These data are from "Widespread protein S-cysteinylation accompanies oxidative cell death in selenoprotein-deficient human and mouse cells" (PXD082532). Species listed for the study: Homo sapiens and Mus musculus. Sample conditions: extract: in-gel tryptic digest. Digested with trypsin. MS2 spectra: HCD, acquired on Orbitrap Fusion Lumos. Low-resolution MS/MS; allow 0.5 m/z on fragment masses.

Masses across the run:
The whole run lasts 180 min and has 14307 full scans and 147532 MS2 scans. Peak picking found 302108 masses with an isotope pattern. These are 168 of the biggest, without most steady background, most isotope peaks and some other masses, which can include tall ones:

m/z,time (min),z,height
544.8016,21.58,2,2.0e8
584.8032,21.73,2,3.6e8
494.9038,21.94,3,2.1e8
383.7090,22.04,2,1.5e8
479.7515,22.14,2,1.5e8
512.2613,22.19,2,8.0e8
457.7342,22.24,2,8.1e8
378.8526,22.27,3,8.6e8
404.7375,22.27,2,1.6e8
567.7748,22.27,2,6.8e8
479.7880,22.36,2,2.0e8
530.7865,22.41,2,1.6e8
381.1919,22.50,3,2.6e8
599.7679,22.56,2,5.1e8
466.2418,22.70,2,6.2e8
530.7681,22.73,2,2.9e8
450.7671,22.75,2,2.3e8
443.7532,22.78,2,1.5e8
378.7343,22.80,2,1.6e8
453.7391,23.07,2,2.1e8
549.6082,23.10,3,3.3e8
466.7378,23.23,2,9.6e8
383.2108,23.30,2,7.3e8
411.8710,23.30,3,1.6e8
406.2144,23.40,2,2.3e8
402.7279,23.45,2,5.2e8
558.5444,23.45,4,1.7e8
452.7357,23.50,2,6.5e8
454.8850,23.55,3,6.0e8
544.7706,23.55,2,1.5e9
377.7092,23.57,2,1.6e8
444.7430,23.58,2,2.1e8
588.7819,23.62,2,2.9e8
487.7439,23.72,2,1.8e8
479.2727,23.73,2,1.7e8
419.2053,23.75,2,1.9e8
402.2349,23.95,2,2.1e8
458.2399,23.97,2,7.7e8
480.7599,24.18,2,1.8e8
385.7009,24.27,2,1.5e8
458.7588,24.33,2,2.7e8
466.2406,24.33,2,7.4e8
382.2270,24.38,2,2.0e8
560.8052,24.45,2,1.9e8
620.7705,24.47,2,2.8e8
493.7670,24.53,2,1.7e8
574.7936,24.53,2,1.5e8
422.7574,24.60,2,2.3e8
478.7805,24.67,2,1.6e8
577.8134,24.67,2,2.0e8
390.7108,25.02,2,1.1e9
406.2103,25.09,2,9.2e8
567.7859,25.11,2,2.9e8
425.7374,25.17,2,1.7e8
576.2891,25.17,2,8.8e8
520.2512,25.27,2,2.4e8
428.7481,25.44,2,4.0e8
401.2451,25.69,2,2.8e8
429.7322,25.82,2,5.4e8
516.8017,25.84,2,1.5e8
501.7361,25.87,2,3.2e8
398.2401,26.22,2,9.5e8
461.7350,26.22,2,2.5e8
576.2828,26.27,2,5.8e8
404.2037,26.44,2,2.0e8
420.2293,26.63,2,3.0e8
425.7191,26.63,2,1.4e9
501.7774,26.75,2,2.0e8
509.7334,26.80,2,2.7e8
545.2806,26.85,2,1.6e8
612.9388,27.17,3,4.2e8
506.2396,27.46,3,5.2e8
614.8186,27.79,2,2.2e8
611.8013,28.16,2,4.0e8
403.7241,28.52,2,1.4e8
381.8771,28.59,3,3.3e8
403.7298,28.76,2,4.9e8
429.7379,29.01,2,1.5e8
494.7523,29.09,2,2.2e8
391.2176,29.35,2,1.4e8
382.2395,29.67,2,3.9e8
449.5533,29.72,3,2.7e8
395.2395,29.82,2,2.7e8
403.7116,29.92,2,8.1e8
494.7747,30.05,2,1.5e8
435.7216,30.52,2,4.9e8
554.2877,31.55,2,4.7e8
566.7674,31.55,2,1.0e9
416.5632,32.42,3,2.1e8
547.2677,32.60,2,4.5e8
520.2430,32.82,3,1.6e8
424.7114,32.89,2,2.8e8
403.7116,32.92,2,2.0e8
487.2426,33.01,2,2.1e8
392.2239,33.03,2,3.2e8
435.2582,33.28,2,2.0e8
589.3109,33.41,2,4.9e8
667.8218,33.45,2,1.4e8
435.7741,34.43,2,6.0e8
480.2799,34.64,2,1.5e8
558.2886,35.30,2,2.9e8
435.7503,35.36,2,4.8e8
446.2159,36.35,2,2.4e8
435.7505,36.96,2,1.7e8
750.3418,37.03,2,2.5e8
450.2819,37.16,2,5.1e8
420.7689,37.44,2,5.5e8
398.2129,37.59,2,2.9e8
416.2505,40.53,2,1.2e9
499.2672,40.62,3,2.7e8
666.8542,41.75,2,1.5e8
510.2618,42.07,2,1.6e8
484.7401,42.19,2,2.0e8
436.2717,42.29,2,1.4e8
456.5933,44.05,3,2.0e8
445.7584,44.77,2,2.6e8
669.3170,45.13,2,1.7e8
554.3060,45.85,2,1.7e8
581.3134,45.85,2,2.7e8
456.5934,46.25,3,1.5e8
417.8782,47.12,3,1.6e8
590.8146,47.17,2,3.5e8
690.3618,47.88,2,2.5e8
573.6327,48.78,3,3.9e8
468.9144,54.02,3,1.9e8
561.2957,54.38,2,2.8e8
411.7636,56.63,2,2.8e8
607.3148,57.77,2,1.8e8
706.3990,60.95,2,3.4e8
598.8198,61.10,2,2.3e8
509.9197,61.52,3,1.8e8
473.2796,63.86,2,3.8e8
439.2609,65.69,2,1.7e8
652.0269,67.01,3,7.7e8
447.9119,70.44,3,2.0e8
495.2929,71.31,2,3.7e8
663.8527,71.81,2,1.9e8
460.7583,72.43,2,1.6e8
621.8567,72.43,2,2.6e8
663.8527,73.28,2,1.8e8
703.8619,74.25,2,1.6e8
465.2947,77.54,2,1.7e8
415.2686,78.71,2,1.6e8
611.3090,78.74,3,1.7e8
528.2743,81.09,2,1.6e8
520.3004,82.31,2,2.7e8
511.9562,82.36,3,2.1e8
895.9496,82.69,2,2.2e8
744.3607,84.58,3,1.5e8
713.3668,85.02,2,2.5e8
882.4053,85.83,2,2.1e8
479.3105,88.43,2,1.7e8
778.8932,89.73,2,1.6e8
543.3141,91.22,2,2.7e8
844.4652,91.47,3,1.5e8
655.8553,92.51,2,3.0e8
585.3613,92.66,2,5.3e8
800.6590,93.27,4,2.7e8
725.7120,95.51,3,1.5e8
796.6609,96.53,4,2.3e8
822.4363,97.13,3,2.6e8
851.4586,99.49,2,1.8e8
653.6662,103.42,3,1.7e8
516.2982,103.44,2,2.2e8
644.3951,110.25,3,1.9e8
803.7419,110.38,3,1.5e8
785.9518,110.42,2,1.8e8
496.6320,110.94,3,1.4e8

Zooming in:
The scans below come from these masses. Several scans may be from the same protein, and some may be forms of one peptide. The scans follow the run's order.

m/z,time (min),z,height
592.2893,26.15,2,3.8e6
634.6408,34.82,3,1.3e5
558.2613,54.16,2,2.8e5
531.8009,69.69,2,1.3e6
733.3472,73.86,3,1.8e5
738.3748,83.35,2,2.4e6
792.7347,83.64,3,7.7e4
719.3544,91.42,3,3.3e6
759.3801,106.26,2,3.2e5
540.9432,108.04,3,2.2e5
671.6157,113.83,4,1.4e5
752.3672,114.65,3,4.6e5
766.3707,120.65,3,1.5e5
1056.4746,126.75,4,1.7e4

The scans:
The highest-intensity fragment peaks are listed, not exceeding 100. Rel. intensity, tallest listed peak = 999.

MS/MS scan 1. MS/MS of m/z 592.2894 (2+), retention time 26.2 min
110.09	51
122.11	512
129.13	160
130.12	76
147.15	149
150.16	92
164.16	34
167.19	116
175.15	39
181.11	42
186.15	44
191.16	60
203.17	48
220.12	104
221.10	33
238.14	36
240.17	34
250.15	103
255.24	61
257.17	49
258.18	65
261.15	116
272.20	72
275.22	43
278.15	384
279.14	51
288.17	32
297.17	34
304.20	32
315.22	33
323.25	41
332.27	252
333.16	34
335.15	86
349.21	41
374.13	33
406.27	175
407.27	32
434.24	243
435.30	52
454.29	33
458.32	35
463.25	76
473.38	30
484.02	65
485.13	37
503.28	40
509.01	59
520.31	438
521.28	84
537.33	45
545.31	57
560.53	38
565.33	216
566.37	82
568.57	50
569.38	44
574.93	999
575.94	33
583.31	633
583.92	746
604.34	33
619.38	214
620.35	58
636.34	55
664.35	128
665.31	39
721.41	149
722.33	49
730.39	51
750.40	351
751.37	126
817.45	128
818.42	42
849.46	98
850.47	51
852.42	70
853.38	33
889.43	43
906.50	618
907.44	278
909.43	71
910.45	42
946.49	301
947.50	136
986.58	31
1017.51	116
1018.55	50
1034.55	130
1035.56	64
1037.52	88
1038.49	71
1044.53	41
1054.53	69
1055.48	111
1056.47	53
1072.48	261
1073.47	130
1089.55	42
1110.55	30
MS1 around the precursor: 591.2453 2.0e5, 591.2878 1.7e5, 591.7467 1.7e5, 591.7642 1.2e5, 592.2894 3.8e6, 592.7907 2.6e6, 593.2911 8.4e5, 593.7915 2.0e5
Sequences that fit: no confident match

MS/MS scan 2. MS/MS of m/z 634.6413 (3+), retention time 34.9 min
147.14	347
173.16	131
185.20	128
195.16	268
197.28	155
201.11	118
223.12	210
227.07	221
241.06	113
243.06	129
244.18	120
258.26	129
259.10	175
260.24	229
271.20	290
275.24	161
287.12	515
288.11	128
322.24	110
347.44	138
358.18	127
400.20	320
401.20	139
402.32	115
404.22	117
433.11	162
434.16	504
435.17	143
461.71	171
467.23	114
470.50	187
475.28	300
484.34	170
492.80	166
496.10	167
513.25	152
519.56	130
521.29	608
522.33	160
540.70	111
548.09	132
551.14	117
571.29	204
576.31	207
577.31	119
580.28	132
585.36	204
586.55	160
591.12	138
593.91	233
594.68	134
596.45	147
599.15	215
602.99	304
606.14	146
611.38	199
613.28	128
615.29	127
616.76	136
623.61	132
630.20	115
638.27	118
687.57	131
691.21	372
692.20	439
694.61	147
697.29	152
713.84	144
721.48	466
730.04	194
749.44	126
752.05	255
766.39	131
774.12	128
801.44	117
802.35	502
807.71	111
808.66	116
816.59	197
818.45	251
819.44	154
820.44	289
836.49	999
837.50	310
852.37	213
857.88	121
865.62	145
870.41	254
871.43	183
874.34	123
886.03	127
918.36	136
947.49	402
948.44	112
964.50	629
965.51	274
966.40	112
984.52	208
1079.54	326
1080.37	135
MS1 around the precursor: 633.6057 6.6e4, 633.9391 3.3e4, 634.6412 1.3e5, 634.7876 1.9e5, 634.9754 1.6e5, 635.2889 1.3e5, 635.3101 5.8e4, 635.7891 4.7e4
Sequences that fit:
#1 (+42.01)-IDEIKNDNVQDTAEQK (prob. 90%)
Fragment annotation: y1 = 147.14; b2 = 271.20; y2 = 275.24; b3 = 400.20; y3 = 404.22; y4 = 475.28; b8^2+ = 492.80; b4 = 513.25; y5 = 576.31; y6 = 691.21; y13^2+ = 752.05; y7-H2O = 801.44; y7-NH3 = 802.35; y14^2+ = 816.59; y7 = 819.44; b7 = 870.41; b7 13C = 871.43; b8 = 984.52

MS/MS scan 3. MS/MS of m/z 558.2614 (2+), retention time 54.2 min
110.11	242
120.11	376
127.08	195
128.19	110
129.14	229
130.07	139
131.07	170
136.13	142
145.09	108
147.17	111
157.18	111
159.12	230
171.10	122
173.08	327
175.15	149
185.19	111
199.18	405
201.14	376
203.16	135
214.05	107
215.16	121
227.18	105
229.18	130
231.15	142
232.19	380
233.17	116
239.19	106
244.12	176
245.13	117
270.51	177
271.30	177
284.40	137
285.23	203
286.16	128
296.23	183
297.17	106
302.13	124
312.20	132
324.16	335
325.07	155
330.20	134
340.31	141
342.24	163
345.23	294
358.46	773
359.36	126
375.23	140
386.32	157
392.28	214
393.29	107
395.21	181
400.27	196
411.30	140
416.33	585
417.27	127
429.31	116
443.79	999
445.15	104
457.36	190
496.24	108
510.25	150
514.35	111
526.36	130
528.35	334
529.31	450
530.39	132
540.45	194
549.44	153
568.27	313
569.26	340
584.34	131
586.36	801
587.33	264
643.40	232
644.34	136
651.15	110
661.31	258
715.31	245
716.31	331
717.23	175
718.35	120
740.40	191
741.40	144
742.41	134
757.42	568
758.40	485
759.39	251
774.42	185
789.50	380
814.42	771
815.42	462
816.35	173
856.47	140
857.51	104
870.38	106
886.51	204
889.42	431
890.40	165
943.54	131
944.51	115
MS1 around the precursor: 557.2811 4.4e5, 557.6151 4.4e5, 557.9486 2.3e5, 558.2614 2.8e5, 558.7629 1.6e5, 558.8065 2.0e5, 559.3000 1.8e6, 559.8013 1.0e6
Sequences that fit:
#1 GDEC(+125.05)GLALGR (prob. 99%)
Fragment annotation: a2 = 145.09; b2 = 173.08; y1 = 175.15; y2-NH3 = 215.16; y2 = 232.19; b3 = 302.13; y3 = 345.23; y4 = 416.33; y4 13C = 417.27; y5 = 529.31; y5 13C = 530.39; p-H2O^2+ = 549.44; y6 = 586.36; y6 13C = 587.33; y7 = 814.42; y7 13C = 815.42; y8 = 943.54

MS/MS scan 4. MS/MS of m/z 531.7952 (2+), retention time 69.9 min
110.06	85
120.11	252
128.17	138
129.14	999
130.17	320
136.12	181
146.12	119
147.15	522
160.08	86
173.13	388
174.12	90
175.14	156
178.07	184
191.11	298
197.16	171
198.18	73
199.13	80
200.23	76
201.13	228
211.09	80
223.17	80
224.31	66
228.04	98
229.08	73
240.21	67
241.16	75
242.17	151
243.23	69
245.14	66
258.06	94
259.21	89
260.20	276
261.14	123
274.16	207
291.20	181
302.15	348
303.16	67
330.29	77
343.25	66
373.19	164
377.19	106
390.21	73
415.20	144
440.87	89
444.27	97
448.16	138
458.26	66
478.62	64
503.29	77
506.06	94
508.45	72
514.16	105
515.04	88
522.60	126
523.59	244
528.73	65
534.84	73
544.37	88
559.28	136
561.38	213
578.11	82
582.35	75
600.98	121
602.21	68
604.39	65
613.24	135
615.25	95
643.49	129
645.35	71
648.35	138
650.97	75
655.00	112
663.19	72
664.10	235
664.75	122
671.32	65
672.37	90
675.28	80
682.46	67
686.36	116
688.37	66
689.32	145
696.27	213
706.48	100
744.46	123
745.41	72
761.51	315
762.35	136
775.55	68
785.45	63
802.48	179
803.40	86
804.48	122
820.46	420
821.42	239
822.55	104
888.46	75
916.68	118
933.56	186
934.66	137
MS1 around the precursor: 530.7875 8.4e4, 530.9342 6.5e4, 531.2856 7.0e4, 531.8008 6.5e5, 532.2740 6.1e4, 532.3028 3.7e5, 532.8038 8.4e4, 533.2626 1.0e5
Sequences that fit:
#1 (+42.01)-STALQPYIK (prob. 85%)
Fragment annotation: y1-H2O = 129.14; imm. Y = 136.12; y1 = 147.15; y2-H2O = 242.17; y2 = 260.20; a3 = 274.16; b3 = 302.15; b4 = 415.20; y4-NH3 = 503.29; y5 = 648.35; y6-NH3 = 744.46; y6-NH3 13C = 745.41; y6 = 761.51; y6 13C = 762.35; b7-H2O = 785.45; a8 = 888.46; y8 = 933.56; y8 13C = 934.66

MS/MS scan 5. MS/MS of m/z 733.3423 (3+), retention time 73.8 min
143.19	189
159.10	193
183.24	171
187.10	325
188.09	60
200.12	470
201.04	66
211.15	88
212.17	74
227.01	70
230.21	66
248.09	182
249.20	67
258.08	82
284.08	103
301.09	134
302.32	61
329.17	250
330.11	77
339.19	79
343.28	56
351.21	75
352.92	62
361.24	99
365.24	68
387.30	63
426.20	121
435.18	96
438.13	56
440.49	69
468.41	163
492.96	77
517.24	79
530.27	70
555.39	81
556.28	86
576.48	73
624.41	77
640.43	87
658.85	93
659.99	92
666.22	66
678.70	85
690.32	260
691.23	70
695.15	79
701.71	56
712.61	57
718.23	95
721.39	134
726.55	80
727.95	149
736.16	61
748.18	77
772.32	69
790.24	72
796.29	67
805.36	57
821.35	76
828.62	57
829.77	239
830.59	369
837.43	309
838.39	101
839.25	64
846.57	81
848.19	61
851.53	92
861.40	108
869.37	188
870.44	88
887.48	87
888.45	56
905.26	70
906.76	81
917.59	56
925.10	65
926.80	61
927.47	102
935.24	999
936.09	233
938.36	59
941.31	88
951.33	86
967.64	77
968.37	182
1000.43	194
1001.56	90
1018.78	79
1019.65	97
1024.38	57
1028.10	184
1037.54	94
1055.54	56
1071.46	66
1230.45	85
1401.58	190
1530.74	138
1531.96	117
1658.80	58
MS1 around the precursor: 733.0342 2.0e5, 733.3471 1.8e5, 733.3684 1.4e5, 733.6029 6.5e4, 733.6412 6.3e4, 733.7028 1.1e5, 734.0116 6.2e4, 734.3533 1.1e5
Sequences that fit:
#1 AAGEPIKEGDNDYFTC(+125.05)ITK isolated at M+1 (prob. 99%)
Fragment annotation: b2 = 143.19; b3 = 200.12; y2-H2O = 230.21; y2 = 248.09; b4 = 329.17; y3-H2O = 343.28; y3 = 361.24; b5 = 426.20; y5 = 690.32; y5 13C = 691.23; y13^2+ = 829.77; y6 = 837.43; y6 13C = 838.39; y15^2+ = 935.24; b10 = 968.37; y7 = 1000.43; y7 13C = 1001.56; y17^2+ = 1028.10; y11 = 1401.58; y12 = 1530.74; y13 = 1658.80

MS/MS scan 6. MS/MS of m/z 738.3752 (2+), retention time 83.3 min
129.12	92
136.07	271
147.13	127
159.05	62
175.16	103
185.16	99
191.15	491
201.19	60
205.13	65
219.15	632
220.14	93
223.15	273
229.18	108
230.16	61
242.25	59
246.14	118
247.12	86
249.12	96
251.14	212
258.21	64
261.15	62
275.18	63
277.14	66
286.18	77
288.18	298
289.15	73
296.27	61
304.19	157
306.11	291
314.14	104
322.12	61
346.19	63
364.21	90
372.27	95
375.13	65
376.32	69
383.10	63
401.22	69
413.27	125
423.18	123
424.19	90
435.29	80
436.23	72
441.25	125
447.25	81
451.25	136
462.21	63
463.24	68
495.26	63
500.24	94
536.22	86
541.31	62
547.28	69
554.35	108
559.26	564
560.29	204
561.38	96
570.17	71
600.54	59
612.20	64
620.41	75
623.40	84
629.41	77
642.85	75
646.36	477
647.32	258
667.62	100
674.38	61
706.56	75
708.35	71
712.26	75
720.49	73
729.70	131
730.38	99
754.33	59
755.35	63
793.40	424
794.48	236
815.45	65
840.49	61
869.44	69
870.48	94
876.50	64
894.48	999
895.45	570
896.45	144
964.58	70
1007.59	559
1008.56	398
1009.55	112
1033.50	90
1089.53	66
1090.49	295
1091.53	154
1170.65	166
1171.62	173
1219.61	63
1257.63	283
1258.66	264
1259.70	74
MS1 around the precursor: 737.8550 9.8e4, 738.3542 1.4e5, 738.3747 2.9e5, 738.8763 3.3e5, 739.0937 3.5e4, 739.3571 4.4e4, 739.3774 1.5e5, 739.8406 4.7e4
Sequences that fit:
#1 FASYLTFSPSEVK (prob. 99%)
Fragment annotation: y1-H2O = 129.12; imm. Y = 136.07; y1 = 147.13; a2 = 191.15; b2-H2O = 201.19; b2 = 219.15; y2-NH3 = 229.18; y2 = 246.14; b3-H2O = 288.18; b3 = 306.11; y3 = 375.13; a4 = 441.25; b4-H2O = 451.25; y4 = 462.21; y5-H2O = 541.31; a5 = 554.35; y5 = 559.26; y5 13C = 560.29; y6 = 646.36; y6 13C = 647.32; y7 = 793.40; y7 13C = 794.48; y8-H2O = 876.50; y8 = 894.48; y8 13C = 895.45; y9 = 1007.59; y9 13C = 1008.56; y10 = 1170.65; y11 = 1257.63; y11 13C = 1258.66

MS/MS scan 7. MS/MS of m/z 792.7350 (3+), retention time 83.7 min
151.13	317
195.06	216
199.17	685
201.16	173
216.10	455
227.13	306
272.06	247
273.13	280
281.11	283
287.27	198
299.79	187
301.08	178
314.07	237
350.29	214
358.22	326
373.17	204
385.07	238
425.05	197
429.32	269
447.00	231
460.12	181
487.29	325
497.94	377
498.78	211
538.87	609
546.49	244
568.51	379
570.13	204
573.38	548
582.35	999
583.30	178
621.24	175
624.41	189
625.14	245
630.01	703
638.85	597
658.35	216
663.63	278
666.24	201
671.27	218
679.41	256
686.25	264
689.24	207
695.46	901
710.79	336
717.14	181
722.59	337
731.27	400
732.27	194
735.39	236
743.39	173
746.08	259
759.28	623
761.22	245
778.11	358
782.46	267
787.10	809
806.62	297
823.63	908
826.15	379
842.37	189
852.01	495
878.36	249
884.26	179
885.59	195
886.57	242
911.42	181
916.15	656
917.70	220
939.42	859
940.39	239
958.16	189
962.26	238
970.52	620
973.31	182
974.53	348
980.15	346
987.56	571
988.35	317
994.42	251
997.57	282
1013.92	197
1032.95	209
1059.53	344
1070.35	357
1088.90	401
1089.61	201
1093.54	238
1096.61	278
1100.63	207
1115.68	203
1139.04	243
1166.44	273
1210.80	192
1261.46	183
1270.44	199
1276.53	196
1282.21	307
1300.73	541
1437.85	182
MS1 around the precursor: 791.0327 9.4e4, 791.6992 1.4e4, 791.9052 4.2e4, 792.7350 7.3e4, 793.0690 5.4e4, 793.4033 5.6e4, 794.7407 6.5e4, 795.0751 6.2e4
Sequences that fit:
#1 RGDTSGETLHSLIQQGQQIASK plus a sodium ion in place of a proton (+21.982 Da), site not determined (prob. 90%)
Fragment annotation: b10^2+ = 538.87; y5 = 546.49; b16^3+ = 568.51; b11^2+ = 582.35; b12^2+ = 638.85; b13^2+ = 695.46; y7 = 731.27; y7 13C = 732.27; b14^2+ = 759.28; p-H2O^3+ = 787.10; b15^2+ = 823.63; b8 or y15^2+ = 826.15; y8-NH3 = 842.37; b16^2+ = 852.01; b17^2+ = 916.15; b9 = 939.42; b9 13C = 940.39; b18^2+ = 980.15; y9 = 987.56; y19^2+ = 1013.92; y10 = 1100.63; b21^2+ = 1115.68; b12 = 1276.53; y12 = 1300.73; y13 = 1437.85

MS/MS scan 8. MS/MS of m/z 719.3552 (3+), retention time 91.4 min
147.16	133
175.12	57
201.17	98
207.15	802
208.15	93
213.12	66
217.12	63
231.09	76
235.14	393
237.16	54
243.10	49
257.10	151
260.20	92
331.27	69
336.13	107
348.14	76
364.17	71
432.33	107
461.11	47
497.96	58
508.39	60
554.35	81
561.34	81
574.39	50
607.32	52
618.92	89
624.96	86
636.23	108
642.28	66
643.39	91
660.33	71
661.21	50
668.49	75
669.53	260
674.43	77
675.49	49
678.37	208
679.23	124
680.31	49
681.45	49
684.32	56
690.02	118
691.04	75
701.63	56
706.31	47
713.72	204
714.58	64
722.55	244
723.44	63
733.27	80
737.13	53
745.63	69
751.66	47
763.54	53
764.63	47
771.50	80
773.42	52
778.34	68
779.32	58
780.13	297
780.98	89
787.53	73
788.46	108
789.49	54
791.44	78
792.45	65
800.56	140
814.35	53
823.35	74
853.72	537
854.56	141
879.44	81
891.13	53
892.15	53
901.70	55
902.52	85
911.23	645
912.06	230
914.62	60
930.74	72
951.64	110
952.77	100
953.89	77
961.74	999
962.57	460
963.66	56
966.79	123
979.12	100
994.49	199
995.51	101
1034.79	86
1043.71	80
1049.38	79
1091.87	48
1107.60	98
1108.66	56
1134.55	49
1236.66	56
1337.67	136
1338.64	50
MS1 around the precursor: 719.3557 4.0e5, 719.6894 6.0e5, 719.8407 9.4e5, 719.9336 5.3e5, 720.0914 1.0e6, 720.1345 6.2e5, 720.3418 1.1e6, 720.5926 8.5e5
Sequences that fit:
#1 M(+15.99)SSEQSAPGASPRAPRPGTQK (prob. 90%)
#2 AYTNFDAERDALNIETAIK isolated at M+1 (prob. 5%)
Fragment annotation (best match): y1 = 147.16; a2 = 207.15; b2 = 235.14; y10^2+ = 554.35; b5-H2O = 561.34; y6-H2O = 668.49; b14-H2O^2+ = 678.37; p-H2O^3+ = 713.72; y17^2+ = 853.72; y19^2+ = 961.74; b11 = 1049.38; y10 = 1107.60; y10 13C = 1108.66

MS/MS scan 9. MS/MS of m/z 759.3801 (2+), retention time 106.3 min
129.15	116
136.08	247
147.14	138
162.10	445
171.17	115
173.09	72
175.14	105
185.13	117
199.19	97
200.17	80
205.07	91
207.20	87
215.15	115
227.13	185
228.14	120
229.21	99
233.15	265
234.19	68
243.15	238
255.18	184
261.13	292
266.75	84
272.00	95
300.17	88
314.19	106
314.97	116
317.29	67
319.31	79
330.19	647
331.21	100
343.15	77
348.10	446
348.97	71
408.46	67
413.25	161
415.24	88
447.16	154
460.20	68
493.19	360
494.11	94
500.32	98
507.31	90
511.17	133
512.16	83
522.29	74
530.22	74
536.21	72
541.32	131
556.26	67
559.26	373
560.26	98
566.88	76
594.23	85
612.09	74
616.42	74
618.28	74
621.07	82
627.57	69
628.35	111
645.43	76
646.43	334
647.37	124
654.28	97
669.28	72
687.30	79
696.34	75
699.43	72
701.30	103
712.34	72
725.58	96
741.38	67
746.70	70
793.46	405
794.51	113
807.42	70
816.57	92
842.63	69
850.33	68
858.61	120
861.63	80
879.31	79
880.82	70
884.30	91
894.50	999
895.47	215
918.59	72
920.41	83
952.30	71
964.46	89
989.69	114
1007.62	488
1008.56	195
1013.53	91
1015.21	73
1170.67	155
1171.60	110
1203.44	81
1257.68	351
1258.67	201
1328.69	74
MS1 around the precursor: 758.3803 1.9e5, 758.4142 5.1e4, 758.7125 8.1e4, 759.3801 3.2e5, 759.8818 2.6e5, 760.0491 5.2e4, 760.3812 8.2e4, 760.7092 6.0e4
Compared with scan 6, the neutral mass is about 42.01 Da heavier. The peaks in common include scan 6's y1, y5, y6, y7, y8, y9, y10 and y11. Shifted by that mass: that scan's b2 to 261.13, b3 to 348.10.
Sequences that fit:
#1 (+42.01)-FASYLTFSPSEVK (prob. 85%)
Fragment annotation: y1-H2O = 129.15; imm. Y = 136.08; y1 = 147.14; a1 = 162.10; a2 = 233.15; b2-H2O = 243.15; b2 = 261.13; b3-H2O = 330.19; b3 = 348.10; b4-H2O = 493.19; b4-H2O 13C = 494.11; b4 = 511.17; y5-H2O = 541.32; y5 = 559.26; y5 13C = 560.26; y6-H2O = 628.35; y6 = 646.43; y6 13C = 647.37; y7 = 793.46; y7 13C = 794.51; y8 = 894.50; y8 13C = 895.47; y9 = 1007.62; y9 13C = 1008.56; y10 = 1170.67; y10 13C = 1171.60; y11 = 1257.68; y11 13C = 1258.67; y12 = 1328.69

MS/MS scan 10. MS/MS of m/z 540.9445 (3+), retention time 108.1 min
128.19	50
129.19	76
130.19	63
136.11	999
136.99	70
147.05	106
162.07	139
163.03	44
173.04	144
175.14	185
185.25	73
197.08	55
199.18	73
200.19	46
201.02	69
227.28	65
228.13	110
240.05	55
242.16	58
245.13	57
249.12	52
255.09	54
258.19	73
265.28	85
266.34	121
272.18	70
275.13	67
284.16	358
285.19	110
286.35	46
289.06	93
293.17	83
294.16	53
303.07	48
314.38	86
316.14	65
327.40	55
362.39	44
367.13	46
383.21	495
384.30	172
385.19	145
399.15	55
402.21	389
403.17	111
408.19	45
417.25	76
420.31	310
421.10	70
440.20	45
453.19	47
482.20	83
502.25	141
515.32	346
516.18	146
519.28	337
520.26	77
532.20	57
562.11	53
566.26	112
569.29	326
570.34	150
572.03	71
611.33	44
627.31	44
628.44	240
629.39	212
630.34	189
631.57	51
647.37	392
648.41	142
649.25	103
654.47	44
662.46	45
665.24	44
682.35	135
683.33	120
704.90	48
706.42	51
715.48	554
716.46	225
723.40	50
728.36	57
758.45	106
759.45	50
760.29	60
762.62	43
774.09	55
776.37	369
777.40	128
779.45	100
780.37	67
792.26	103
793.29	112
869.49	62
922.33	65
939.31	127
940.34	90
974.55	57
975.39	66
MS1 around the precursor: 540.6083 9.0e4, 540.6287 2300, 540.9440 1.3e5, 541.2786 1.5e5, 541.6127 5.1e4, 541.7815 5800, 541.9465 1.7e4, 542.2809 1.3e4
Sequences that fit:
#1 (+42.01)-IQVWLYEQVNMR (prob. 85%)
Fragment annotation: a1 = 128.19; imm. Y = 136.11; y1 = 175.14; b2 = 284.16; b3 = 383.21; b3 13C = 384.30; y3-H2O = 402.21; y3 = 420.31; y4-NH3 = 502.25; y4 = 519.28; y4 13C = 520.26; b4 = 569.29; b4 13C = 570.34; y5 = 647.37; y5 13C = 648.41; b5 = 682.35; y6 = 776.37; y6 13C = 777.40; y7 = 939.31; y7 13C = 940.34; b7 = 974.55

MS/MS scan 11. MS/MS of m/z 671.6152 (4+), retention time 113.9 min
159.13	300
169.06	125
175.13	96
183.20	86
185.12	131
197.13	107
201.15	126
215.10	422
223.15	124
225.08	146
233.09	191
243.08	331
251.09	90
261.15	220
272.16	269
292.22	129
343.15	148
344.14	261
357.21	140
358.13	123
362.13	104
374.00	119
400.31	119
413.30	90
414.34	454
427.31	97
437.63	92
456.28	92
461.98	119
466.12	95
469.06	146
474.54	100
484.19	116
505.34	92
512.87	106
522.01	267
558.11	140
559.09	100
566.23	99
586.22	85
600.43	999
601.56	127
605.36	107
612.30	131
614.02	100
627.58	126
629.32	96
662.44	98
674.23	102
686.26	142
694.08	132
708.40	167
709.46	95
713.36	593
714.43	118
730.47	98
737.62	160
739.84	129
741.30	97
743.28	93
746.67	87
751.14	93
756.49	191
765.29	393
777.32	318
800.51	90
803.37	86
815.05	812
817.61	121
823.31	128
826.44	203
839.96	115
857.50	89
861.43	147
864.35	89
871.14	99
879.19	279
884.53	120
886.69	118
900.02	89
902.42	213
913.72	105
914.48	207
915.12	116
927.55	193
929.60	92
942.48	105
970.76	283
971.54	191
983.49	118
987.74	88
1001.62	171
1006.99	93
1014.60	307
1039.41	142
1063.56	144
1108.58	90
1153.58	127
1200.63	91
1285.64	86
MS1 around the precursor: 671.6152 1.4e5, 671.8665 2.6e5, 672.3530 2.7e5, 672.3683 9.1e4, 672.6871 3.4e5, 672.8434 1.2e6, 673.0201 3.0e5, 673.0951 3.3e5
Sequences that fit:
#1 (+42.01)-AEIIHHLADLLTDQRDEILLANK (prob. 65%)
Fragment annotation: a2 = 215.10; b2-H2O = 225.08; b2 = 243.08; y2 = 261.15; y4-H2O = 427.31; b9^2+ = 522.01; y10^2+ = 600.43; y12^2+ = 708.40; b6 or b13^2+ = 743.28; y13^2+ = 765.29; y7 = 800.51; y15^2+ = 879.19; y16^2+ = 914.48; b8 = 927.55; b16^2+ = 942.48; b17^2+ = 1006.99; b18^2+ = 1063.56; y22^2+ = 1285.64

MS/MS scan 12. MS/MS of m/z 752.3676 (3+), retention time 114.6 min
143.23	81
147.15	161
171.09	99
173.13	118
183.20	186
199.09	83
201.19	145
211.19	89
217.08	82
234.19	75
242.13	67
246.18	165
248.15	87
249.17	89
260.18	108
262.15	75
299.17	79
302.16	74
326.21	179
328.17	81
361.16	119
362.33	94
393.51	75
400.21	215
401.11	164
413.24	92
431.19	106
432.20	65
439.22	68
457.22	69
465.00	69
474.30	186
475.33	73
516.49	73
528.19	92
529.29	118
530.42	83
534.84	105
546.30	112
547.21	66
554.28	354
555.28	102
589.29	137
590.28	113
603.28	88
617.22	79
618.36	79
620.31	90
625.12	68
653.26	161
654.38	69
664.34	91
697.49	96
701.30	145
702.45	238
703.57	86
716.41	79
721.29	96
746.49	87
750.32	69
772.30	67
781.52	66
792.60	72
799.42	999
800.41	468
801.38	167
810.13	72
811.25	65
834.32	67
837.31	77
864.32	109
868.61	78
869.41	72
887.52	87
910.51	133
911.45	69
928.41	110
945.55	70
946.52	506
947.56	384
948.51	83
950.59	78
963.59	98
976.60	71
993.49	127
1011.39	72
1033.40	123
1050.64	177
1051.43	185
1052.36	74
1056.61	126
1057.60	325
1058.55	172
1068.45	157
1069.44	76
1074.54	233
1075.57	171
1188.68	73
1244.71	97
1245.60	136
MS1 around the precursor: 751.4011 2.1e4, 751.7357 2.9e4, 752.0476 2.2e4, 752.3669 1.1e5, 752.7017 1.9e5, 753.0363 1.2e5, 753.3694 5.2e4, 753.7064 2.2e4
Sequences that fit:
#1 EAFTDADNFGIQFPLDLDVK (prob. 99%)
Fragment annotation: y1 = 147.15; a2 = 173.13; b2 = 201.19; y2 = 246.18; y3 = 361.16; y7^2+ = 400.21; b4-H2O = 431.19; y4-NH3 = 457.22; y4 = 474.30; y4 13C = 475.33; b10^2+ = 534.84; b5-H2O = 546.30; y5 = 589.29; b6-H2O = 617.22; y6 = 702.45; y6 13C = 703.57; p-H2O^3+ = 746.49; b7 = 750.32; y7-H2O = 781.52; y7 = 799.42; y7 13C = 800.41; b8 = 864.32; y17-H2O^2+ = 945.55; y8 = 946.52; y8 13C = 947.56; b9-H2O = 993.49; b9 = 1011.39; y9-H2O = 1056.61; y9-NH3 = 1057.60; y9-NH3 13C = 1058.55; b10 = 1068.45; b10 13C = 1069.44; y9 = 1074.54; y9 13C = 1075.57; y11 = 1244.71

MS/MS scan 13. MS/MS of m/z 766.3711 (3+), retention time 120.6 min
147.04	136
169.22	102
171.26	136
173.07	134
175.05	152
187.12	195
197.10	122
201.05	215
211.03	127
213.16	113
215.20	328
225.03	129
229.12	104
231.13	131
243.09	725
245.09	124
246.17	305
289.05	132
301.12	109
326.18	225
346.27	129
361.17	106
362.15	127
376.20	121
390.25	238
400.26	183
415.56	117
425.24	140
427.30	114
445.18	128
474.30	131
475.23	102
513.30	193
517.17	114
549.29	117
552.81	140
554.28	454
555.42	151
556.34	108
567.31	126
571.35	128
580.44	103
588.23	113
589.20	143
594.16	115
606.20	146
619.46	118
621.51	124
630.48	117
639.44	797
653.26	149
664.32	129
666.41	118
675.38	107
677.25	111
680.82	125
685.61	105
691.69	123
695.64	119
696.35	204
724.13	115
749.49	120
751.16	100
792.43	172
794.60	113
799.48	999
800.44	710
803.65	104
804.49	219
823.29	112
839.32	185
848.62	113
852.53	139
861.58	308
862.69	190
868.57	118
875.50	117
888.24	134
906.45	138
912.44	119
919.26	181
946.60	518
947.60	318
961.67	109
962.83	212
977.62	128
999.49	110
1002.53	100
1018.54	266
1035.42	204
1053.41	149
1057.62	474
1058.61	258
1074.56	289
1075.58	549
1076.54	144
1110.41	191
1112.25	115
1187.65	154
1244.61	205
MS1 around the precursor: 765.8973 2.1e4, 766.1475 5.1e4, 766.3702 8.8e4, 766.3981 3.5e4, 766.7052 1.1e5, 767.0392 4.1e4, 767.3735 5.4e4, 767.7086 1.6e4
Compared with scan 12, this peptide measures about 42.01 Da heavier. The peaks in common include scan 12's y1, y2, y3, y4, y7, y8, y9 and y11. Moved by the same mass: scan 12's b2 to 243.09, b9 to 1053.41, b10 to 1110.41.
Sequences that fit:
#1 (+42.01)-EAFTDADNFGIQFPLDLDVK (prob. 80%)
Fragment annotation: y1 = 147.04; a2 = 215.20; b2-H2O = 225.03; y2-NH3 = 229.12; b2 = 243.09; y2 = 246.17; y3 = 361.17; a3 = 362.15; b3 = 390.25; y4 = 474.30; b5-H2O = 588.23; b5 = 606.20; b6 = 677.25; y12^2+ = 696.35; y7 = 799.48; b16^2+ = 912.44; y8 = 946.60; y8 13C = 947.60; b9-H2O = 1035.42; b9 = 1053.41; y9 = 1074.56; b10 = 1110.41; y10 = 1187.65; y11 = 1244.61

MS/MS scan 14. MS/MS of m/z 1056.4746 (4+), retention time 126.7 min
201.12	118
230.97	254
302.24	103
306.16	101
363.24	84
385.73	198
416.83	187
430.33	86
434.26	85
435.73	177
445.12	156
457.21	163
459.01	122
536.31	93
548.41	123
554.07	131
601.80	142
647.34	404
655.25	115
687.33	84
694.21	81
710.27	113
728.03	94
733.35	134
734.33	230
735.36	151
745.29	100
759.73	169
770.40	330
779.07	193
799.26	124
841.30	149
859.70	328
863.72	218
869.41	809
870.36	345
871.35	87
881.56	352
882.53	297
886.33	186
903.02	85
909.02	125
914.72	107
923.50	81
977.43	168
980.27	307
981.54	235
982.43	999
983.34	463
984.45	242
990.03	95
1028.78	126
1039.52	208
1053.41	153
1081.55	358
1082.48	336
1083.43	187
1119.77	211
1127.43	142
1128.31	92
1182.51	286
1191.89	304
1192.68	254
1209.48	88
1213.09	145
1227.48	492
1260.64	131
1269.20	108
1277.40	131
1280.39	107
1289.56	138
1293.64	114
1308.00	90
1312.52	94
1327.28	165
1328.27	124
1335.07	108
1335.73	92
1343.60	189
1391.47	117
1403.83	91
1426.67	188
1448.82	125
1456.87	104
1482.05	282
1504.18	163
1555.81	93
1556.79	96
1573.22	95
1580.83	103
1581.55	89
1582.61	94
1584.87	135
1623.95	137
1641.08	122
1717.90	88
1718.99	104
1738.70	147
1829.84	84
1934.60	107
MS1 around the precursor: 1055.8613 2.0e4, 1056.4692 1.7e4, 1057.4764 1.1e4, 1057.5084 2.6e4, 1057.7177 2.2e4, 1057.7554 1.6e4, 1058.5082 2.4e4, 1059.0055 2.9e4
Sequences that fit: none found

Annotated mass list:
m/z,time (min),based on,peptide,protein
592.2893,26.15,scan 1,unassigned,-
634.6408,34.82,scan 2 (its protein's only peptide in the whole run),(+42.01)-IDEIKNDNVQDTAEQK,FAS (rests on one peptide)
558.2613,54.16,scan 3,GDEC(+125.05)GLALGR,ALDH18A1
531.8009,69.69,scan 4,(+42.01)-STALQPYIK,ARHGAP35
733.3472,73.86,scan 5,AAGEPIKEGDNDYFTC(+125.05)ITK isolated at M+1,DNAJC2
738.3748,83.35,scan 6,FASYLTFSPSEVK,ALDH18A1
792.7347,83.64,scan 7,RGDTSGETLHSLIQQGQQIASK + a sodium ion in place of a proton (+21.982 Da) (site open),ARHGAP35
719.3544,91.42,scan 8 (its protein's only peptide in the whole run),M(+15.99)SSEQSAPGASPRAPRPGTQK,LRRC71 (rests on one peptide)
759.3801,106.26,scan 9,(+42.01)-FASYLTFSPSEVK,ALDH18A1
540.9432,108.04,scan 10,(+42.01)-IQVWLYEQVNMR,SNRPE
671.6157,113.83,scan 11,(+42.01)-AEIIHHLADLLTDQRDEILLANK (uncertain),"ALDH18A1, if the peptide is right"
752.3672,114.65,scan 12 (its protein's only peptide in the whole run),EAFTDADNFGIQFPLDLDVK,PLSCR1 (rests on one peptide)
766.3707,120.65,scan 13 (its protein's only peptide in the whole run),(+42.01)-EAFTDADNFGIQFPLDLDVK (uncertain),"PLSCR1, if the peptide is right (rests on one peptide)"
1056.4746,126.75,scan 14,unassigned,-

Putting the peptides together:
- Scans 3, 6 and 9: 2 peptides of Delta-1-pyrroline-5-carboxylate synthase (ALDH18A1, P54886, Homo sapiens). These scans cover residues 85-94 and 650-662 of its 795 residues. Scan 11 may belong here too.
- Scans 4 and 7: 2 peptides of Rho GTPase-activating protein 35 (ARHGAP35, Q9NRY4, Homo sapiens). These scans cover residues 110-118 and 706-727 of its 1499 residues.